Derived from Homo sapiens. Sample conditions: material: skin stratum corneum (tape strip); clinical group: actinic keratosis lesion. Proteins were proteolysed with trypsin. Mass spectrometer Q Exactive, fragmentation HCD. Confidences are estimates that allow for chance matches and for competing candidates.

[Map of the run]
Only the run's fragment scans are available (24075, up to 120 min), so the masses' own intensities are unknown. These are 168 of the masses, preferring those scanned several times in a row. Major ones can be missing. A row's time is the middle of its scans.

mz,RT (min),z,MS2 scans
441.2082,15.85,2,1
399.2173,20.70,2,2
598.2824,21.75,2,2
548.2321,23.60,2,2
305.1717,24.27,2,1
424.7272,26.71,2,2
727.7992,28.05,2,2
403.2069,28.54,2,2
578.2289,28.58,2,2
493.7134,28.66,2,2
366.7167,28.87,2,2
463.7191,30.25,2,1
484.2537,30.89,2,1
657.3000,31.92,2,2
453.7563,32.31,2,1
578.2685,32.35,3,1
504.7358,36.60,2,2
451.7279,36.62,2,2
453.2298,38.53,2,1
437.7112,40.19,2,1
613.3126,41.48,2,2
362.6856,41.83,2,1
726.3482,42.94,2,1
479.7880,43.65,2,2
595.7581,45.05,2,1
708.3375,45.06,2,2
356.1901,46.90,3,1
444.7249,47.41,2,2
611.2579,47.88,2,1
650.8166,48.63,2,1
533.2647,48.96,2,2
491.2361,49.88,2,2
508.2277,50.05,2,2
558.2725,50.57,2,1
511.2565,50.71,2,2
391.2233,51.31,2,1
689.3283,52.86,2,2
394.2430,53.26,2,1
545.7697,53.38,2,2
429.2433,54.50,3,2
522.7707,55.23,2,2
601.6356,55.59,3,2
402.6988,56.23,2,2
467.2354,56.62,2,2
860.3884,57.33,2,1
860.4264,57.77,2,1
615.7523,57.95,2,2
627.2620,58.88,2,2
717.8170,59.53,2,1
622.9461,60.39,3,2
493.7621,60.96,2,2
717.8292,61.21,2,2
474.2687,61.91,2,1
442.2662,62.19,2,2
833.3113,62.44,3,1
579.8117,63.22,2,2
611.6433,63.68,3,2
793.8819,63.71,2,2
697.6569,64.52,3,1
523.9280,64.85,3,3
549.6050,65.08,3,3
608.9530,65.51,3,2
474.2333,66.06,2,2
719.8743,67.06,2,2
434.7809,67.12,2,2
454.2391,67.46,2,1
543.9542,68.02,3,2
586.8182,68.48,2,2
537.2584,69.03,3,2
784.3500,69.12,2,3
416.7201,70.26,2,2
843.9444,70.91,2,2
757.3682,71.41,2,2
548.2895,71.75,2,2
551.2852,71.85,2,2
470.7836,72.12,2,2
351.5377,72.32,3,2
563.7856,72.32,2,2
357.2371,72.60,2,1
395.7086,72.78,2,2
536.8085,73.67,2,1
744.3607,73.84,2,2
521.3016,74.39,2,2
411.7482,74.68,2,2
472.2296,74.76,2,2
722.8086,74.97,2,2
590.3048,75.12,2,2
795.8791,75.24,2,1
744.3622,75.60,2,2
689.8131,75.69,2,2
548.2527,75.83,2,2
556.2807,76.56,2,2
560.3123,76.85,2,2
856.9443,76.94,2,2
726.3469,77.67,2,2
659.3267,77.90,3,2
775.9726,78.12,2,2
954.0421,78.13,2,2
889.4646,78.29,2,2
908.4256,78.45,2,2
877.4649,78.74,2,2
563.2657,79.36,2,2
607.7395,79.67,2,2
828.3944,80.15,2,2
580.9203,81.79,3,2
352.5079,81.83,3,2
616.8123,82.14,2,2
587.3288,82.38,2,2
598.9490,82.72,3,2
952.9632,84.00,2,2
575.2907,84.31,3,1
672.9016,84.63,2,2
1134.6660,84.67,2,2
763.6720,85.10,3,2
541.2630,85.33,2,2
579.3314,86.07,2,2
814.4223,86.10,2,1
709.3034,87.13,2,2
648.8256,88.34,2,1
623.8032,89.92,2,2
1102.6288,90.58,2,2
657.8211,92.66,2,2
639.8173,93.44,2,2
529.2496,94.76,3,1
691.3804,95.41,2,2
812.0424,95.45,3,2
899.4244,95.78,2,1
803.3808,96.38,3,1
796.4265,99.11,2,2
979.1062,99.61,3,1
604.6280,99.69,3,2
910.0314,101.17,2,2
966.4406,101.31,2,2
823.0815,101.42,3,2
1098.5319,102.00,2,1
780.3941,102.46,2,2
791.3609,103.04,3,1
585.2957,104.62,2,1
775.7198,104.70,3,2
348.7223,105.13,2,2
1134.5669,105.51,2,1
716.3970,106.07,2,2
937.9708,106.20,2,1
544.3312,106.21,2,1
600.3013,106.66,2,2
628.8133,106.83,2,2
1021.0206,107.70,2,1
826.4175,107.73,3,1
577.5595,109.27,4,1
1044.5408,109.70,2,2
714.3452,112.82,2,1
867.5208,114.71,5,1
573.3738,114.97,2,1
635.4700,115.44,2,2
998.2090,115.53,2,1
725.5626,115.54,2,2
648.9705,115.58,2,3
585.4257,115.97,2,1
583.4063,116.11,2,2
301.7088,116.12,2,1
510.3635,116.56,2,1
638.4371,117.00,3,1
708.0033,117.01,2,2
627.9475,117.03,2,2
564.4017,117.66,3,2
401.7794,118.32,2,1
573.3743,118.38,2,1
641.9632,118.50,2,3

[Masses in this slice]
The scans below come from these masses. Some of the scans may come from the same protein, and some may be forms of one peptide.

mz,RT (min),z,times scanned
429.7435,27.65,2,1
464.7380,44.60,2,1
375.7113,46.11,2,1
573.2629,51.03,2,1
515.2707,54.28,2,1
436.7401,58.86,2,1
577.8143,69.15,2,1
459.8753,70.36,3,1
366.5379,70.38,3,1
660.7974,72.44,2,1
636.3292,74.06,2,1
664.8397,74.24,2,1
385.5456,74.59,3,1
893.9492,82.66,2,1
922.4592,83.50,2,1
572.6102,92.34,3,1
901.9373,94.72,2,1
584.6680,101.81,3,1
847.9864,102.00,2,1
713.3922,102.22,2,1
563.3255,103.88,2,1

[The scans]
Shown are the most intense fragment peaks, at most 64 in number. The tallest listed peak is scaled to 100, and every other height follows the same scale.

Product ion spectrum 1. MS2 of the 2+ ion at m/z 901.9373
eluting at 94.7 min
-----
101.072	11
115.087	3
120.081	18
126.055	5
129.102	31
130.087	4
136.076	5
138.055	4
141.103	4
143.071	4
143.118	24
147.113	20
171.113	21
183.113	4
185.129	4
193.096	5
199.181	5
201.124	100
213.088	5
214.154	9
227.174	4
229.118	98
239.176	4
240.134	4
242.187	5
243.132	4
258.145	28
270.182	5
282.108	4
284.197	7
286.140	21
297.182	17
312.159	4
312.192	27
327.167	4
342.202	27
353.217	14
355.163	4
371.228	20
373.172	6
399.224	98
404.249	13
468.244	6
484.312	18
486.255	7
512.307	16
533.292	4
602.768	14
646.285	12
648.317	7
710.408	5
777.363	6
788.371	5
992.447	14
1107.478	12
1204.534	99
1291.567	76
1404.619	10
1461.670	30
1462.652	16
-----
Rank 1: DIIGLSPDSQEDESGIK
Match confidence: 99%
Source protein: Acyl-protein thioesterase 1 (LYPLA1, O75608)
Peak assignments:
- a2, 201.124
- y11, 1204.534
- b2, 229.118
- b4, 399.224
- y12, 1291.567
- y1-H2O, 129.102
- y14, 1461.670
- int. GLS, 258.145
- b3, 342.202
- int. IG-CO, 143.118
- int. IG, 171.113
- a4, 371.228
- y1, 147.113
- a5, 484.312
- b5, 512.307
- y9, 992.447
- y11^2+, 602.768
- y4, 404.249
- y10, 1107.478
- y12^2+, 646.285
- Imm-Q, 101.072
- y6, 648.317
- int. IIG, 284.197
- y7, 777.363
- int. PD, 213.088
- int. II-CO, 199.181
- y2-H2O, 242.187
- int. II, 227.174
- y1-NH3, 130.087
- int. GLS-H2O, 240.134
- y5, 533.292

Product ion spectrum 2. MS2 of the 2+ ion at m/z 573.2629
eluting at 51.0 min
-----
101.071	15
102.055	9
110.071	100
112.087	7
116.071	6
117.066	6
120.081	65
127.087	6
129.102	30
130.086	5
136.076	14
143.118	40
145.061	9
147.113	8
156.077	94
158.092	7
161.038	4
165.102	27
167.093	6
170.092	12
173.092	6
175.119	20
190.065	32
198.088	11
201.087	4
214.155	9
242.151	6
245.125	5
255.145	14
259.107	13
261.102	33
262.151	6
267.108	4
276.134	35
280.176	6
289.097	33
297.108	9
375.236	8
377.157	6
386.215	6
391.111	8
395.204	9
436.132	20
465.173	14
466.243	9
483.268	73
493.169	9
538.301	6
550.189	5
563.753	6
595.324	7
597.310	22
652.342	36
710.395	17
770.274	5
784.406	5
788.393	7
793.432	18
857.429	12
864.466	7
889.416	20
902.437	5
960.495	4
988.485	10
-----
Rank 1: (cam)-C(cam)AM(ox)LNPPNR
Match confidence: 65%
Not ruled out: something else - 35%
Source protein: Elafin (PI3, P19957), if the peptide is right
Peak assignments:
- y4, 483.268
- a2, 261.102
- b2, 289.097
- a1, 190.065
- y5, 597.310
- b3, 436.132
- y1, 175.119
- y7-CH4SO, 793.432
- y6, 710.395
- y7, 857.429
- y4-NH3, 466.243
- y1-NH3, 158.092
- Imm-R-NH3, 112.087
- y8-CH4SO, 864.466
- y3, 386.215

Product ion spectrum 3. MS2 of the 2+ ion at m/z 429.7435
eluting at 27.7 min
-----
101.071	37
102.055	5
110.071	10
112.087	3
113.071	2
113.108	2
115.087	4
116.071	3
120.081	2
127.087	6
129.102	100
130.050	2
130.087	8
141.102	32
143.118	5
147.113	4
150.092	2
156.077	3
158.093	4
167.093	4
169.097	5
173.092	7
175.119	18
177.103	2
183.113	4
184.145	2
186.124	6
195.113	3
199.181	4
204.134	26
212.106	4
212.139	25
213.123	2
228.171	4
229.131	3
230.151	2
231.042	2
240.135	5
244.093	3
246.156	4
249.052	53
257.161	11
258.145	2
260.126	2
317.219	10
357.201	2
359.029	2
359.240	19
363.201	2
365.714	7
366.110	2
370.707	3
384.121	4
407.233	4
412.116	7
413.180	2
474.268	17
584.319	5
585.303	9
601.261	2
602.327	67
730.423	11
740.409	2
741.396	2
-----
Rank 1: (cam)-AKQDLAR
Match confidence: 85%
Not ruled out: something else - 15%
Source protein: Keratin, type II cytoskeletal 6A (KRT6A, P02538) (or a close relative)
Peak assignments:
- y5, 602.327
- a1, 101.071
- y3, 359.240
- y1, 175.119
- y4, 474.268
- b2, 257.161
- y6, 730.423
- y5-NH3, 585.303
- y6^2+, 365.714
- b2-NH3, 240.135
- y5-H2O, 584.319
- y1-NH3, 158.093
- y2, 246.156
- Imm-R-NH3, 112.087
- y2-NH3, 229.131
- y6-NH3^2+, 357.201

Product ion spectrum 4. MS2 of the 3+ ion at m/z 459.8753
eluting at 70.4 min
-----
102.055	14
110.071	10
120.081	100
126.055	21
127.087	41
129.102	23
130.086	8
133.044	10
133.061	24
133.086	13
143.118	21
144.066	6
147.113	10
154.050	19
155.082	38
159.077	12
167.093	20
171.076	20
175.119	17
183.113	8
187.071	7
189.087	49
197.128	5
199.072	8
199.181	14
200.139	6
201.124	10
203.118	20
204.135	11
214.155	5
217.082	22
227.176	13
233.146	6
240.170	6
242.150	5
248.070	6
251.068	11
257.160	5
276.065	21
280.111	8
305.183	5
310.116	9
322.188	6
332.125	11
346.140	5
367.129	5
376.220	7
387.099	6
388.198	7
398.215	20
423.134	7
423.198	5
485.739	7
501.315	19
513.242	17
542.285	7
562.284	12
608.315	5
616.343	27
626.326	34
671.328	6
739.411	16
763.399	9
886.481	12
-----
Rank 1: SEDC(cam)FILDH(cam)GK
Match confidence: 75%
Not ruled out: something else - 25%
Source protein: Gelsolin (GSN, P06396), if the peptide is right
Peak assignments:
- Imm-F, 120.081
- a2, 189.087
- y5, 626.326
- y1-H2O, 129.102
- b2, 217.082
- y3, 398.215
- y4, 513.242
- y6, 739.411
- Imm-E, 102.055
- y7, 886.481
- y2, 204.135
- Imm-H, 110.071
- Imm-C(cam), 133.044
- y1, 147.113
- b2-H2O, 199.072
- y1-NH3, 130.086
- int. DC(cam)F, 423.134
- int. LDH(cam), 423.198
- y5-H2O, 608.315

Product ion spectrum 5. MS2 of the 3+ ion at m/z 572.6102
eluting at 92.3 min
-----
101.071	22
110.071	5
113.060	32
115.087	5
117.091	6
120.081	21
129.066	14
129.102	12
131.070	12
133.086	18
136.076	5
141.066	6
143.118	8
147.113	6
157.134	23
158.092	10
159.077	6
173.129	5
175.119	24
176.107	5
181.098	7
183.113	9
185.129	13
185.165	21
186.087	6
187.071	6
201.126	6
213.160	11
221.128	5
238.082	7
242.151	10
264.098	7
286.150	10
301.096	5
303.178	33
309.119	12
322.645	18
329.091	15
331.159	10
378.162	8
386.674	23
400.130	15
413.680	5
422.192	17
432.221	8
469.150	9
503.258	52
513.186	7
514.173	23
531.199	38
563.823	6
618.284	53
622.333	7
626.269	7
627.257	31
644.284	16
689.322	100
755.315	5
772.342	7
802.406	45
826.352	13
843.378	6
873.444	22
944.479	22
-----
Rank 1: (cam)-QC(cam)ANLQAAIADAEQR
Match confidence: 65%
Not ruled out: something else - 35%
Source protein: Keratin, type II cytoskeletal 6A (KRT6A, P02538) (or a close relative), if the peptide is right
Peak assignments:
- y6, 689.322
- y5, 618.284
- y4, 503.258
- y7, 802.406
- b4, 531.199
- y2, 303.178
- b5-NH3, 627.257
- y1, 175.119
- int. AI-CO, 157.134
- b4-NH3, 514.173
- Imm-Q, 101.071
- y9, 944.479
- y8, 873.444
- b5, 644.284
- b2-NH3, 329.091
- b3-NH3, 400.130
- int. AI, 185.129
- b7-NH3, 826.352
- a1, 158.092
- int. LQ, 242.151
- y2-NH3, 286.150
- y3, 432.221
- b6, 772.342
- b4-H2O, 513.186
- b5-H2O, 626.269
- int. AD, 187.071
- b1, 186.087
- b7, 843.378
- int. AD-CO, 159.077
- b6-NH3, 755.315

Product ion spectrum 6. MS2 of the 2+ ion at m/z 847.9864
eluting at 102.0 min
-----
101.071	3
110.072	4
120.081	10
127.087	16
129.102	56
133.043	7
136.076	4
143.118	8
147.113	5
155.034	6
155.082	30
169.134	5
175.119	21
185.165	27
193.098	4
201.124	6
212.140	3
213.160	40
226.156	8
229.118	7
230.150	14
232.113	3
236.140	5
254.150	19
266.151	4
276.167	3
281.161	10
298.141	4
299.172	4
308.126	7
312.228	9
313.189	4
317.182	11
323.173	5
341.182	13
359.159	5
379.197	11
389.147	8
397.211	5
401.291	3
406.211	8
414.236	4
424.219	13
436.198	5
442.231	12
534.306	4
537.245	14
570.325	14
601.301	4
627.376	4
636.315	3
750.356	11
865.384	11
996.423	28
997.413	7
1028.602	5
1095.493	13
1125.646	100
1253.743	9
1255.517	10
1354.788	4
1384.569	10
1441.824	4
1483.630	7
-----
Rank 1: GPVSTKPGSC(cam)PIILIR
Match confidence: 99%
Source protein: Elafin (PI3, P19957)
Peak assignments:
- y10, 1125.646
- b2, 155.082
- y1, 175.119
- b3, 254.150
- a2, 127.087
- b6, 570.325
- int. TK, 230.150
- b4, 341.182
- b5-H2O, 424.219
- b5, 442.231
- int. STK, 317.182
- y11, 1253.743
- a3, 226.156
- Imm-C(cam), 133.043
- b9-H2O^2+, 397.211
- y9, 1028.602
- b4-H2O, 323.173
- b3-H2O, 236.140
- a5, 414.236
- y12, 1354.788
- y11^2+, 627.376
- int. STK-H2O, 299.172
- y13, 1441.824
- a4, 313.189
- y3, 401.291
- int. TK-H2O, 212.140

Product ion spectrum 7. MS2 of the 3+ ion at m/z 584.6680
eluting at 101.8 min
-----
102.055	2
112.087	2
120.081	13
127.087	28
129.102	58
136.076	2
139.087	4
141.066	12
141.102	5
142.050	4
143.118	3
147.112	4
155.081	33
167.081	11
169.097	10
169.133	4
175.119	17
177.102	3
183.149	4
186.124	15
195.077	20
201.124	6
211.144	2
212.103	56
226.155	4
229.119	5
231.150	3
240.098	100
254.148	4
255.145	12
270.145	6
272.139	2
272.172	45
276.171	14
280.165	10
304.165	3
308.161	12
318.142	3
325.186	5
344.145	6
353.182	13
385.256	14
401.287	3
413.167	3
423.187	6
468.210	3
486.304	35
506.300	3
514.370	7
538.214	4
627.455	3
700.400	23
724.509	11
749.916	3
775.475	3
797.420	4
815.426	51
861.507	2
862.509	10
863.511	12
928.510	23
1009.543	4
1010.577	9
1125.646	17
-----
Relative to scan 6, the neutral mass is about 57.02 Da heavier. Shared peaks include scan 6's y1, y3 and y10. Moved by the same mass: that scan's b2 to 212.103.
Rank 1: (cam)-GPVSTKPGSC(cam)PIILIR
Match confidence: 50%
Not ruled out: GPVSTK(cam)PGSC(cam)PIILIR - 20%; something else - 30%
Same sequence; the site is what is uncertain.
Source protein: Elafin (PI3, P19957), if the peptide is right
Peak assignments, assuming the first:
- b2, 212.103
- y1, 175.119
- y10, 1125.646
- y6, 724.509
- y9-H2O, 1010.577
- y4, 514.370
- y5, 627.455
- y3, 401.287
- Imm-R-NH3, 112.087

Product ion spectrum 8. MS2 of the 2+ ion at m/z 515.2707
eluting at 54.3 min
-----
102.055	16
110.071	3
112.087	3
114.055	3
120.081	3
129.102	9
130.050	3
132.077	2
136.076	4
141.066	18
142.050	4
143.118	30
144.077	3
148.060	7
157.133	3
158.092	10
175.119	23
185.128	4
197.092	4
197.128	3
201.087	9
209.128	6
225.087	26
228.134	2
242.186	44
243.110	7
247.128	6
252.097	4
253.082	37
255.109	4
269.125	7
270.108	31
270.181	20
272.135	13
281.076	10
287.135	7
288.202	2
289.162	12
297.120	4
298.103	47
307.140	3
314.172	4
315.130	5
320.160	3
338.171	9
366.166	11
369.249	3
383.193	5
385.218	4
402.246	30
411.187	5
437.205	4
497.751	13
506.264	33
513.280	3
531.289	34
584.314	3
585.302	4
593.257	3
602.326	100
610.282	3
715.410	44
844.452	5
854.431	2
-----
Rank 1: (cam)-QEIAEINR
Match confidence: 85%
Not ruled out: something else - 15%
Source protein: Keratin, type II cytoskeletal 6A (KRT6A, P02538) (or a close relative)
Peak assignments:
- y5, 602.326
- b2-NH3, 298.103
- y6, 715.410
- y4, 531.289
- precursor-H2O^2+, 506.264
- y3, 402.246
- y1, 175.119
- Imm-E, 102.055
- y2-NH3, 272.135
- y2, 289.162
- a1, 158.092
- int. AE, 201.087
- a2, 287.135
- y7, 844.452
- b2, 315.130
- b3-NH3, 411.187
- y5-NH3, 585.302
- b2-H2O, 297.120
- int. EIA, 314.172
- y3-NH3, 385.218
- int. IA, 185.128
- Imm-R-NH3, 112.087
- b5-H2O, 610.282
- y5-H2O, 584.314
- int. IA-CO, 157.133
- y4-H2O, 513.280
- int. IN, 228.134

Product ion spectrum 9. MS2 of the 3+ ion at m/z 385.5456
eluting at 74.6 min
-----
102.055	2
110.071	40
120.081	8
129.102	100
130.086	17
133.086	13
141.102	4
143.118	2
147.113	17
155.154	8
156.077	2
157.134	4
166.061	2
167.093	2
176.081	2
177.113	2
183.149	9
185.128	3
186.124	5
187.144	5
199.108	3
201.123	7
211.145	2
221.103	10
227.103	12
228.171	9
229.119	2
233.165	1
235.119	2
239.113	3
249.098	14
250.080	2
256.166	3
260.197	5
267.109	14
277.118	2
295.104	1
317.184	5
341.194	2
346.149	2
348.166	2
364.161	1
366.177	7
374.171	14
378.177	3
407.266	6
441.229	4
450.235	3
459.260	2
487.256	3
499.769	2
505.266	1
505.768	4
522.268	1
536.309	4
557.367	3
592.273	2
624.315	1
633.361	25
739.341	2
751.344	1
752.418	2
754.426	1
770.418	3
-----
Rank 1: (cam)-VVEHPEFLK
Match confidence: 85%
Not ruled out: something else - 15%
Source protein: Gelsolin (GSN, P06396)
Peak assignments:
- a1, 129.102
- Imm-H, 110.071
- y5, 633.361
- y1-NH3, 130.086
- y1, 147.113
- int. EH-H2O, 249.098
- int. PEF, 374.171
- int. EH, 267.109
- int. PE, 227.103
- a2, 228.171
- Imm-F, 120.081
- int. VEH, 366.177
- int. VE-CO, 201.123
- y3, 407.266
- y5^2+, 317.184
- y2, 260.197
- y7-H2O^2+, 441.229
- y4, 536.309
- int. PE-CO, 199.108
- int. PEFL, 487.256
- y6, 770.418
- y7^2+, 450.235
- b2, 256.166
- int. EH-CO, 239.113
- y8^2+, 499.769
- int. VE, 229.119
- int. HP, 235.119
- int. EHP-H2O, 346.149
- Imm-E, 102.055
- int. VEH-H2O, 348.166
- int. EF, 277.118
- b4, 522.268
- int. EHP, 364.161

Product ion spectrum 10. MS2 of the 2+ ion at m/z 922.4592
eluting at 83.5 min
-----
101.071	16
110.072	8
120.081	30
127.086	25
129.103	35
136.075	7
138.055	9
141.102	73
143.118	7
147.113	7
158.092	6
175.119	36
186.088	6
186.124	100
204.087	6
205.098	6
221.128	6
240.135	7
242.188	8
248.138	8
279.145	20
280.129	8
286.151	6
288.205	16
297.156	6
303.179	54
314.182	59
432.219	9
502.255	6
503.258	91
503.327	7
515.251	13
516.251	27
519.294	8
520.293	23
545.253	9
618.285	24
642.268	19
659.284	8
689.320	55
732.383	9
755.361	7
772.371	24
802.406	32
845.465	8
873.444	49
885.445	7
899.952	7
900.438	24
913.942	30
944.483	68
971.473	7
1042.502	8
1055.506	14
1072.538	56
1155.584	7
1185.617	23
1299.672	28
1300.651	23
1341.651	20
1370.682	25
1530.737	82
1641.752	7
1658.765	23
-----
Rank 1: (cam)-KQC(cam)ANLQAAIADAEQR
Match confidence: 90%
Source protein: Keratin, type II cytoskeletal 6A (KRT6A, P02538) (or a close relative)
Peak assignments:
- b1, 186.124
- y4, 503.258
- y14, 1530.737
- y9, 944.483
- b2, 314.182
- y10, 1072.538
- y6, 689.320
- y2, 303.179
- y8, 873.444
- y1, 175.119
- y7, 802.406
- precursor-NH3^2+, 913.942
- y12, 1299.672
- y13, 1370.682
- b7, 900.438
- y5, 618.285
- b6, 772.371
- y11, 1185.617
- y15, 1658.765
- b12, 1341.651
- b5-NH3, 642.268
- Imm-Q, 101.071
- y10-NH3, 1055.506
- b4, 545.253
- y3, 432.219
- b9, 1042.502
- b5, 659.284
- b10, 1155.584
- y15-NH3, 1641.752
- b8, 971.473
- b6-NH3, 755.361
- int. AN, 186.088
- b2-NH3, 297.156
- y2-NH3, 286.151
- y1-NH3, 158.092

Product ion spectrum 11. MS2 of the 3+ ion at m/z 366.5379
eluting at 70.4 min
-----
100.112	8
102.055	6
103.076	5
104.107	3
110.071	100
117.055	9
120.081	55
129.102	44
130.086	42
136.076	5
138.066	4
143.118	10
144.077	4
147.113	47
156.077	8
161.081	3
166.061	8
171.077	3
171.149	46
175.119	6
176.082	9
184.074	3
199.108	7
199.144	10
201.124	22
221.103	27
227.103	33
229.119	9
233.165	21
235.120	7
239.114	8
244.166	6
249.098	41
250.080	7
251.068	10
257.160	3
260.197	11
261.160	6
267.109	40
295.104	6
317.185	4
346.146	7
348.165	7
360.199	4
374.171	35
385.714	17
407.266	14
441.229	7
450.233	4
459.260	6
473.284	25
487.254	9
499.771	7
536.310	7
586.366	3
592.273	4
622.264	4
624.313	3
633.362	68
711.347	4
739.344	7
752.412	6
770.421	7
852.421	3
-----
Relative to scan 9, this peptide measures about 57.02 Da lighter. Recurring here: that scan's y2, y3, y4, y5, y5^2+, y6, y7^2+ and y8^2+. Moved by the same mass: scan 9's b2 to 199.144.
Rank 1: VVEHPEFLK
Match confidence: 99%
Source protein: Gelsolin (GSN, P06396)
Peak assignments:
- Imm-H, 110.071
- y5, 633.362
- Imm-F, 120.081
- y1, 147.113
- a2, 171.149
- y1-H2O, 129.102
- y1-NH3, 130.086
- int. EH-H2O, 249.098
- int. EH, 267.109
- int. PEF, 374.171
- int. PE, 227.103
- int. VE-CO, 201.124
- int. FL-CO, 233.165
- y6^2+, 385.714
- y3, 407.266
- y2, 260.197
- b2, 199.144
- int. VE, 229.119
- int. PEFL, 487.254
- int. EH-CO, 239.114
- y6, 770.421
- int. PE-CO, 199.108
- y7-H2O^2+, 441.229
- int. HP, 235.120
- y4, 536.310
- y8^2+, 499.771
- Imm-E, 102.055
- y6-H2O, 752.412
- int. FL, 261.160
- y7^2+, 450.233
- y5^2+, 317.185

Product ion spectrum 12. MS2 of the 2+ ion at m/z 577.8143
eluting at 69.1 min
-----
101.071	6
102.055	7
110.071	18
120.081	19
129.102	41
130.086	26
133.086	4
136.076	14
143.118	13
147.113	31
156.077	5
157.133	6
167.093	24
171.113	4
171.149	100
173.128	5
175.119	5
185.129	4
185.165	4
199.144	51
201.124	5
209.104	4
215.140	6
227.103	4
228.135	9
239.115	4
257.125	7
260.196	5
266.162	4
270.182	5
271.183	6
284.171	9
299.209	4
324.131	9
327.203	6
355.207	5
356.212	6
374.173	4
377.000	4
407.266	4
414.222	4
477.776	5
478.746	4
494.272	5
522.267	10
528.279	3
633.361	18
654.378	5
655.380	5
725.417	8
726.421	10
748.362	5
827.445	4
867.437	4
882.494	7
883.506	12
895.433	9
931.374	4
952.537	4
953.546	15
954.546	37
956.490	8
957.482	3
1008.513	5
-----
Same neutral mass as scan 9, at another charge, but 5 min earlier. A modification may sit on another residue here, which would move the fragments between the two sites. The peaks in common include that scan's b4, y1, y2, y3 and y5.
Rank 1: VVEH(cam)PEFLK
Match confidence: 75%
Not ruled out: something else - 25%
Source protein: Gelsolin (GSN, P06396), if the peptide is right
Peak assignments:
- a2, 171.149
- b2, 199.144
- y1-H2O, 129.102
- y1, 147.113
- y1-NH3, 130.086
- Imm-F, 120.081
- Imm-H, 110.071
- y5, 633.361
- b4, 522.267
- int. EH(cam), 324.131
- b7, 895.433
- y7, 956.490
- Imm-E, 102.055
- y2, 260.196
- b6, 748.362
- a4, 494.272
- b8, 1008.513
- int. PEF, 374.173
- y7^2+, 478.746
- int. PE, 227.103
- a7, 867.437
- y3, 407.266
- y6, 827.445
- y6^2+, 414.222
- y8^2+, 528.279

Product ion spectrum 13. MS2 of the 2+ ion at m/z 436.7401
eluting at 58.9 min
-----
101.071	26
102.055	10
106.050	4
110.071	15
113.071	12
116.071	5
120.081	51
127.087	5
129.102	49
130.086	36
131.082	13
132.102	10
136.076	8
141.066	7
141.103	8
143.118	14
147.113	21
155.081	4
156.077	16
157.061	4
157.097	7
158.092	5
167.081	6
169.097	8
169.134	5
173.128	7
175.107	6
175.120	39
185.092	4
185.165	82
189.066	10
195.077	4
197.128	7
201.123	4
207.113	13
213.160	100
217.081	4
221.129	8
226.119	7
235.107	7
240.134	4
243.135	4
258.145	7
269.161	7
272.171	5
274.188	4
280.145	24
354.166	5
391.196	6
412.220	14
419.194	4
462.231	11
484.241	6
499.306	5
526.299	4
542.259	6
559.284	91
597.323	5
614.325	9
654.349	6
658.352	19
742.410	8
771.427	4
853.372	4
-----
Rank 1: TVPE(cam)IEK
Match confidence: 35%
Not ruled out: something else - 65%
Source protein: General transcription and DNA repair factor IIH helicase subunit XPD (ERCC2, P18074), if the peptide is right
Peak assignments:
- y1-H2O, 129.102
- y1-NH3, 130.086
- y1, 147.113
- Imm-E, 102.055
- a2, 173.128
- y2-H2O, 258.145
- y5-H2O, 654.349
- b4, 484.241
- b5, 597.323
- y6, 771.427
- b2, 201.123

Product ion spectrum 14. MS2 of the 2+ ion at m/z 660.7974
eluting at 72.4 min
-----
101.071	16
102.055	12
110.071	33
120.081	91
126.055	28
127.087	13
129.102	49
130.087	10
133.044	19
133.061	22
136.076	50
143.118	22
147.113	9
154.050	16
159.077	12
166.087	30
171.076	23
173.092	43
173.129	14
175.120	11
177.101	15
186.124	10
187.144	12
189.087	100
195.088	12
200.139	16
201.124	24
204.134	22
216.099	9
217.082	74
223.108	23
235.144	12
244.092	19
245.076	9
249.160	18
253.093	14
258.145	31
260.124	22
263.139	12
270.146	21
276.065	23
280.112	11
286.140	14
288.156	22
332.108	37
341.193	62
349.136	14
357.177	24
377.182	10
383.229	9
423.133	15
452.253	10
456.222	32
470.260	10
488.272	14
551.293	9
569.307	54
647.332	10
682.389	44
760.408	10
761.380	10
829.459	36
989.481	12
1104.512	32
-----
Rank 1: SEDC(cam)FILDHGK
Match confidence: 99%
Source protein: Gelsolin (GSN, P06396)
Peak assignments:
- a2, 189.087
- Imm-F, 120.081
- b2, 217.082
- y3, 341.193
- y5, 569.307
- y1-H2O, 129.102
- y6, 682.389
- b3, 332.108
- y7, 829.459
- Imm-H, 110.071
- y4, 456.222
- y9, 1104.512
- int. DC(cam), 276.065
- y2, 204.134
- Imm-C(cam), 133.044
- int. DC(cam)F, 423.133
- int. DH, 253.093
- Imm-E, 102.055
- int. HG, 195.088
- y8, 989.481
- y2-H2O, 186.124
- y1-NH3, 130.087
- y1, 147.113
- int. ED, 245.076
- y5-H2O, 551.293

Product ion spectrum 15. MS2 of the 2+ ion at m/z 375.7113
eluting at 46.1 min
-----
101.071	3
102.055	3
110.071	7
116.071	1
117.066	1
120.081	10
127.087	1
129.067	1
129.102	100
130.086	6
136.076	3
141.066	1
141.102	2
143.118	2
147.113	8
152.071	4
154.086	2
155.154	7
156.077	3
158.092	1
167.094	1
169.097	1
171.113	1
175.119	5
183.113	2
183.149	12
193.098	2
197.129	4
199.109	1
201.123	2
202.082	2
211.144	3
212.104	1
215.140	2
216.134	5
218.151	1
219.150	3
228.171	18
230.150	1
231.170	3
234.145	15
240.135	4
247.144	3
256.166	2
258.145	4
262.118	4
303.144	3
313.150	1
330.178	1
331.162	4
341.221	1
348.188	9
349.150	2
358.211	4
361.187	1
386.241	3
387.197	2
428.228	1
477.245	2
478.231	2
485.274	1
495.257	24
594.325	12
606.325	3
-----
Rank 1: unidentified

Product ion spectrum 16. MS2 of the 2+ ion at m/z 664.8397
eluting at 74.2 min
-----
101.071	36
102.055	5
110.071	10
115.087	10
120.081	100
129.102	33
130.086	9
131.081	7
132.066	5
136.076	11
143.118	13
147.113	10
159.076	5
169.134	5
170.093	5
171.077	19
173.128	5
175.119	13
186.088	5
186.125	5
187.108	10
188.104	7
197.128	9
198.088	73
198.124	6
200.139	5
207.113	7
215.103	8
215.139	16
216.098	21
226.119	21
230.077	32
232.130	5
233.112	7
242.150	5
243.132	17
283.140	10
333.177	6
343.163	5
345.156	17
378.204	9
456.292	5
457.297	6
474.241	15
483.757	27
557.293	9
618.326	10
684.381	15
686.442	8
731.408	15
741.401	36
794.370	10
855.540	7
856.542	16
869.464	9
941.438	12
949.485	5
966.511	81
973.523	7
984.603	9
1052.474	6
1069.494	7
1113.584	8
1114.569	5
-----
Rank 1: (cam)-ASFPQGPIGGANR
Match confidence: 70%
Not ruled out: something else - 30%
Source protein: Acyl-protein thioesterase 1 (LYPLA1, O75608), if the peptide is right
Peak assignments:
- Imm-F, 120.081
- y10, 966.511
- b2-H2O, 198.088
- a1, 101.071
- y8, 741.401
- y10^2+, 483.757
- b2, 216.098
- int. PQ, 226.119
- b3-H2O, 345.156
- y5, 474.241
- y7, 684.381
- y1, 175.119
- int. PQG, 283.140
- y9, 869.464
- y11^2+, 557.293
- y11, 1113.584
- a2, 188.104
- int. PQ-CO, 198.124
- y10-NH3, 949.485
- int. QG, 186.088

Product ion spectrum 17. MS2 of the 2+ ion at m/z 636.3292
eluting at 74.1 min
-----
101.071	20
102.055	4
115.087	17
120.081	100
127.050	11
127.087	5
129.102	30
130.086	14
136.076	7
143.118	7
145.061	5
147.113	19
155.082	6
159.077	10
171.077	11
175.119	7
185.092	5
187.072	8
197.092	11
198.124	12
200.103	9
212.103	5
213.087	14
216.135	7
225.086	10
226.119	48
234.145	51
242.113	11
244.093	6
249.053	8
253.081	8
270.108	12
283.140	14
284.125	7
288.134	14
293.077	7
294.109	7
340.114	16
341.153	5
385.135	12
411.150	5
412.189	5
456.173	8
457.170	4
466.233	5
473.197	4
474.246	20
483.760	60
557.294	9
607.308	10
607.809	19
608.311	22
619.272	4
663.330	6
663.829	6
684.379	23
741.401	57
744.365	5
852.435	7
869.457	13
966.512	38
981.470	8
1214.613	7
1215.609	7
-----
Rank 1: ASFPQGPIGGANR
Match confidence: 99%
Source protein: Acyl-protein thioesterase 1 (LYPLA1, O75608)
Peak assignments:
- Imm-F, 120.081
- y10^2+, 483.760
- y8, 741.401
- y10, 966.512
- y7, 684.379
- y5, 474.246
- Imm-Q, 101.071
- int. PQG, 283.140
- b3-H2O, 288.134
- y9, 869.457
- b2, 159.077
- y11^2+, 557.294
- y1, 175.119
- y9-NH3, 852.435

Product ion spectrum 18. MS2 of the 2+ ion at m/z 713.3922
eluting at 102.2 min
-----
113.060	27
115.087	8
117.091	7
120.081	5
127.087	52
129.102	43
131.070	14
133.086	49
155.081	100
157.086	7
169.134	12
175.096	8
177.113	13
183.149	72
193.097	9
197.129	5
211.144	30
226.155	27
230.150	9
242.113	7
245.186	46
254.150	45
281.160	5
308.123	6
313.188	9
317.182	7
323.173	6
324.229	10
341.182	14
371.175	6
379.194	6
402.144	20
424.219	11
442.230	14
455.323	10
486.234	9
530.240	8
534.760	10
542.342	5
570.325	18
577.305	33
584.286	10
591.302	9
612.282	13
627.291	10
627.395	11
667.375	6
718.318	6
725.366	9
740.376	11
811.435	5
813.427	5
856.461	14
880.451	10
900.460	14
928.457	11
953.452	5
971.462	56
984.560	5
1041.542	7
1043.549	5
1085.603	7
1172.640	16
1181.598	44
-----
Relative to scan 6, this peptide measures about 269.19 Da lighter. Shared peaks include that scan's b2, b3, b4, b5 and b6. Moved by the same mass: that scan's y10 to 856.461 (y8 here), y11 to 984.560 (y9 here), y12 to 1085.603 (y10 here), y13 to 1172.640 (y11 here).
Rank 1: GPVSTKPGSC(cam)PIIL
Match confidence: 99%
Source protein: Elafin (PI3, P19957)
Peak assignments:
- b2, 155.081
- int. PI-CO, 183.149
- b10, 971.462
- a2, 127.087
- y2, 245.186
- b3, 254.150
- b12, 1181.598
- int. PI, 211.144
- a3, 226.155
- int. PGSC(cam), 402.144
- b6, 570.325
- y11, 1172.640
- y8, 856.461
- b4, 341.182
- b5, 442.230
- int. PGSC(cam)PI, 612.282
- int. PV-CO, 169.134
- b5-H2O, 424.219
- y4, 455.323
- int. PII, 324.229
- b11^2+, 534.760
- int. TK, 230.150
- a4, 313.188
- b10^2+, 486.234
- b12^2+, 591.302
- int. STK, 317.182
- int. PGS, 242.113
- y10, 1085.603
- int. C(cam)PI, 371.175
- b7, 667.375
- b4-H2O, 323.173
- b10-H2O, 953.452
- b9, 811.435
- y9, 984.560
- int. PV, 197.129

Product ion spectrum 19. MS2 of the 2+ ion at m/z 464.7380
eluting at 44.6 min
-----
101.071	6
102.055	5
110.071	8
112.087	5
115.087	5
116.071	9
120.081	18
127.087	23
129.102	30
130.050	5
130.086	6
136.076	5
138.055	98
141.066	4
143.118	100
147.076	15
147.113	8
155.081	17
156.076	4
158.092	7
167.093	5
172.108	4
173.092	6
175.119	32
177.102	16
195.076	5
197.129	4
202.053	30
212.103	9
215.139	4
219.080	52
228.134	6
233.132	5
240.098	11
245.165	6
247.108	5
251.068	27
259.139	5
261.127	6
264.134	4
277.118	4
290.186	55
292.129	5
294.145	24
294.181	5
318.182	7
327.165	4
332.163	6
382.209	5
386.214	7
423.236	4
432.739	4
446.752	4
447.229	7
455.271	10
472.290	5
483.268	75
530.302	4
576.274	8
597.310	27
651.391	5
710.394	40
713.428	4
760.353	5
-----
Rank 1: AM(ox)LNPPNR
Match confidence: 99%
Source protein: Elafin (PI3, P19957)
Peak assignments:
- y4, 483.268
- b2, 219.080
- y6, 710.394
- y1, 175.119
- y5, 597.310
- b2-CH4SO, 155.081
- y1-NH3, 158.092
- y3, 386.214
- b3, 332.163
- Imm-R-NH3, 112.087
- b4-CH4SO, 382.209
- precursor-CH4SO^2+, 432.739

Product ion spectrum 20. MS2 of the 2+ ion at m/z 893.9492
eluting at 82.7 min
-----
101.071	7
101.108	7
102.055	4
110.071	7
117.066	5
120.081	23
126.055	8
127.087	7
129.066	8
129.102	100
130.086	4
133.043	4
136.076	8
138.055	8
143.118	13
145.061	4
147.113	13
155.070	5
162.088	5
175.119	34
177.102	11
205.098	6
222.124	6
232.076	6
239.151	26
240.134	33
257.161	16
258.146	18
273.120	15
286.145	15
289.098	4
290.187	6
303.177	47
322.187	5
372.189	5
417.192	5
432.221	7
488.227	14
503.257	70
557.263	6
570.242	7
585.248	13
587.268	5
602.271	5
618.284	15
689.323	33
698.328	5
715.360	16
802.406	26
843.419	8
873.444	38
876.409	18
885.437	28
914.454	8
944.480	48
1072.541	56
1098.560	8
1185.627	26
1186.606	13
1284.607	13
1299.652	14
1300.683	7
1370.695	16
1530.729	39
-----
Compared with scan 10, this peptide measures about 57.02 Da lighter. Recurring here: scan 10's y7, y8, y9, y10, y11, y12, y13 and y14. Moved by the same mass: that scan's b2 to 257.161, b4 to 488.227, b5 to 602.271, b6 to 715.360, b7 to 843.419.
Rank 1: KQC(cam)ANLQAAIADAEQR
Match confidence: 99%
Source protein: Keratin, type II cytoskeletal 6A (KRT6A, P02538) (or a close relative)
Peak assignments:
- y4, 503.257
- y10, 1072.541
- y9, 944.480
- y2, 303.177
- y14, 1530.729
- y8, 873.444
- y1, 175.119
- b2-NH3, 240.134
- y6, 689.323
- precursor-NH3^2+, 885.437
- y7, 802.406
- b2-H2O, 239.151
- y11, 1185.627
- b2, 257.161
- y13, 1370.695
- b6, 715.360
- y5, 618.284
- b4, 488.227
- y12, 1299.652
- b5-NH3, 585.248
- b7, 843.419
- b10, 1098.560
- b8, 914.454
- Imm-Q, 101.071
- y3, 432.221
- a1, 101.108
- int. C(cam)A, 232.076
- b3, 417.192
- b6-NH3, 698.328
- b5, 602.271
- Imm-E, 102.055
- int. QC(cam), 289.098
- Imm-C(cam), 133.043

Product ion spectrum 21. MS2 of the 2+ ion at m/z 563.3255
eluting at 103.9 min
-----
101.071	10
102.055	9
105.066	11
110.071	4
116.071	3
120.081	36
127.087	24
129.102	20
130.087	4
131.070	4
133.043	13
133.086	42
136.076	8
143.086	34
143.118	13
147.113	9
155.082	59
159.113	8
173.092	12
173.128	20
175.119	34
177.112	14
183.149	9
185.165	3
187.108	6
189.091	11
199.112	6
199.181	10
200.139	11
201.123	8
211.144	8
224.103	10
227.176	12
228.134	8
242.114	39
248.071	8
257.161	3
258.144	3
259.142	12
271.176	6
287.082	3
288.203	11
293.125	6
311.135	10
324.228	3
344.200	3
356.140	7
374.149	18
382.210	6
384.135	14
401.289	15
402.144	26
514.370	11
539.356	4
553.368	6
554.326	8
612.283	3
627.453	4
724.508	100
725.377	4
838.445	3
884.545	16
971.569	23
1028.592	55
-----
Against scan 6, this peptide measures about 569.32 Da lighter. Shared peaks include that scan's y1, y3 and y9.
Rank 1: PGSC(cam)PIILIR
Match confidence: 99%
Source protein: Elafin (PI3, P19957)
Peak assignments:
- y6, 724.508
- b2, 155.082
- y9, 1028.592
- b3, 242.114
- y1, 175.119
- b4, 402.144
- a2, 127.087
- y8, 971.569
- a4, 374.149
- y7, 884.545
- y3, 401.289
- b4-H2O, 384.135
- Imm-C(cam), 133.043
- int. II, 227.176
- y2, 288.203
- y4, 514.370
- int. II-CO, 199.181
- b3-H2O, 224.103
- int. PI-CO, 183.149
- int. PI, 211.144
- int. SC(cam), 248.071
- precursor-H2O^2+, 554.326
- y2-NH3, 271.176
- y5, 627.453
- int. PII, 324.228
- b8, 838.445
- b6, 612.283

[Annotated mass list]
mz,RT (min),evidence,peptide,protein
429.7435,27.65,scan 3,(cam)-AKQDLAR,KRT6A (or a close relative)
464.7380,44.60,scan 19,AM(ox)LNPPNR,PI3
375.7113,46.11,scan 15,unassigned,-
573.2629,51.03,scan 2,(cam)-C(cam)AM(ox)LNPPNR (uncertain),"PI3, if the peptide is right"
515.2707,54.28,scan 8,(cam)-QEIAEINR,KRT6A (or a close relative)
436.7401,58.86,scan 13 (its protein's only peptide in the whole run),TVPE(cam)IEK (only a guess),"ERCC2, if the peptide is right (rests on one peptide)"
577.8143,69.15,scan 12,VVEH(cam)PEFLK (uncertain),"GSN, if the peptide is right"
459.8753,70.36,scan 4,SEDC(cam)FILDH(cam)GK (uncertain),"GSN, if the peptide is right"
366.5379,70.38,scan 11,VVEHPEFLK,GSN
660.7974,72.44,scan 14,SEDC(cam)FILDHGK,GSN
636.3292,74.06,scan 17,ASFPQGPIGGANR,LYPLA1
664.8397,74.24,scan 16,(cam)-ASFPQGPIGGANR (uncertain),"LYPLA1, if the peptide is right"
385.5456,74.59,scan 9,(cam)-VVEHPEFLK,GSN
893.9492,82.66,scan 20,KQC(cam)ANLQAAIADAEQR,KRT6A (or a close relative)
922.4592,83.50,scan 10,(cam)-KQC(cam)ANLQAAIADAEQR,KRT6A (or a close relative)
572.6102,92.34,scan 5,(cam)-QC(cam)ANLQAAIADAEQR (uncertain),"KRT6A (or a close relative), if the peptide is right"
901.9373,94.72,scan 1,DIIGLSPDSQEDESGIK,LYPLA1
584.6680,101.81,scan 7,(cam)-GPVSTKPGSC(cam)PIILIR (uncertain),"PI3, if the peptide is right"
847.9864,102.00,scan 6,GPVSTKPGSC(cam)PIILIR,PI3
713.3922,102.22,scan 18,GPVSTKPGSC(cam)PIIL,PI3
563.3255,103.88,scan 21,PGSC(cam)PIILIR,PI3

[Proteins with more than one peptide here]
- Scans 1 and 17: 2 peptides of Acyl-protein thioesterase 1 (LYPLA1, O75608). These scans cover residues 74-90 and 150-162 of its 230 residues. Scan 16 may belong here too.
- Scans 3, 8, 10 and 20: 3 peptides of Keratin, type II cytoskeletal 6A (KRT6A, P02538). These scans cover residues 379-386, 400-415 and 437-443 of its 564 residues. Each could also come from a close relative. Scan 5 may belong here too.
- Scans 6, 18, 19 and 21: 4 peptides of Elafin (PI3, P19957). These scans cover residues 67-82 and 84-91 of its 117 residues. Scans 2 and 7 may belong here too.
- Scans 9, 11 and 14: 2 peptides of Gelsolin (GSN, P06396). These scans cover residues 53-61 and 328-338 of its 782 residues. Scans 4 and 12 may belong here too.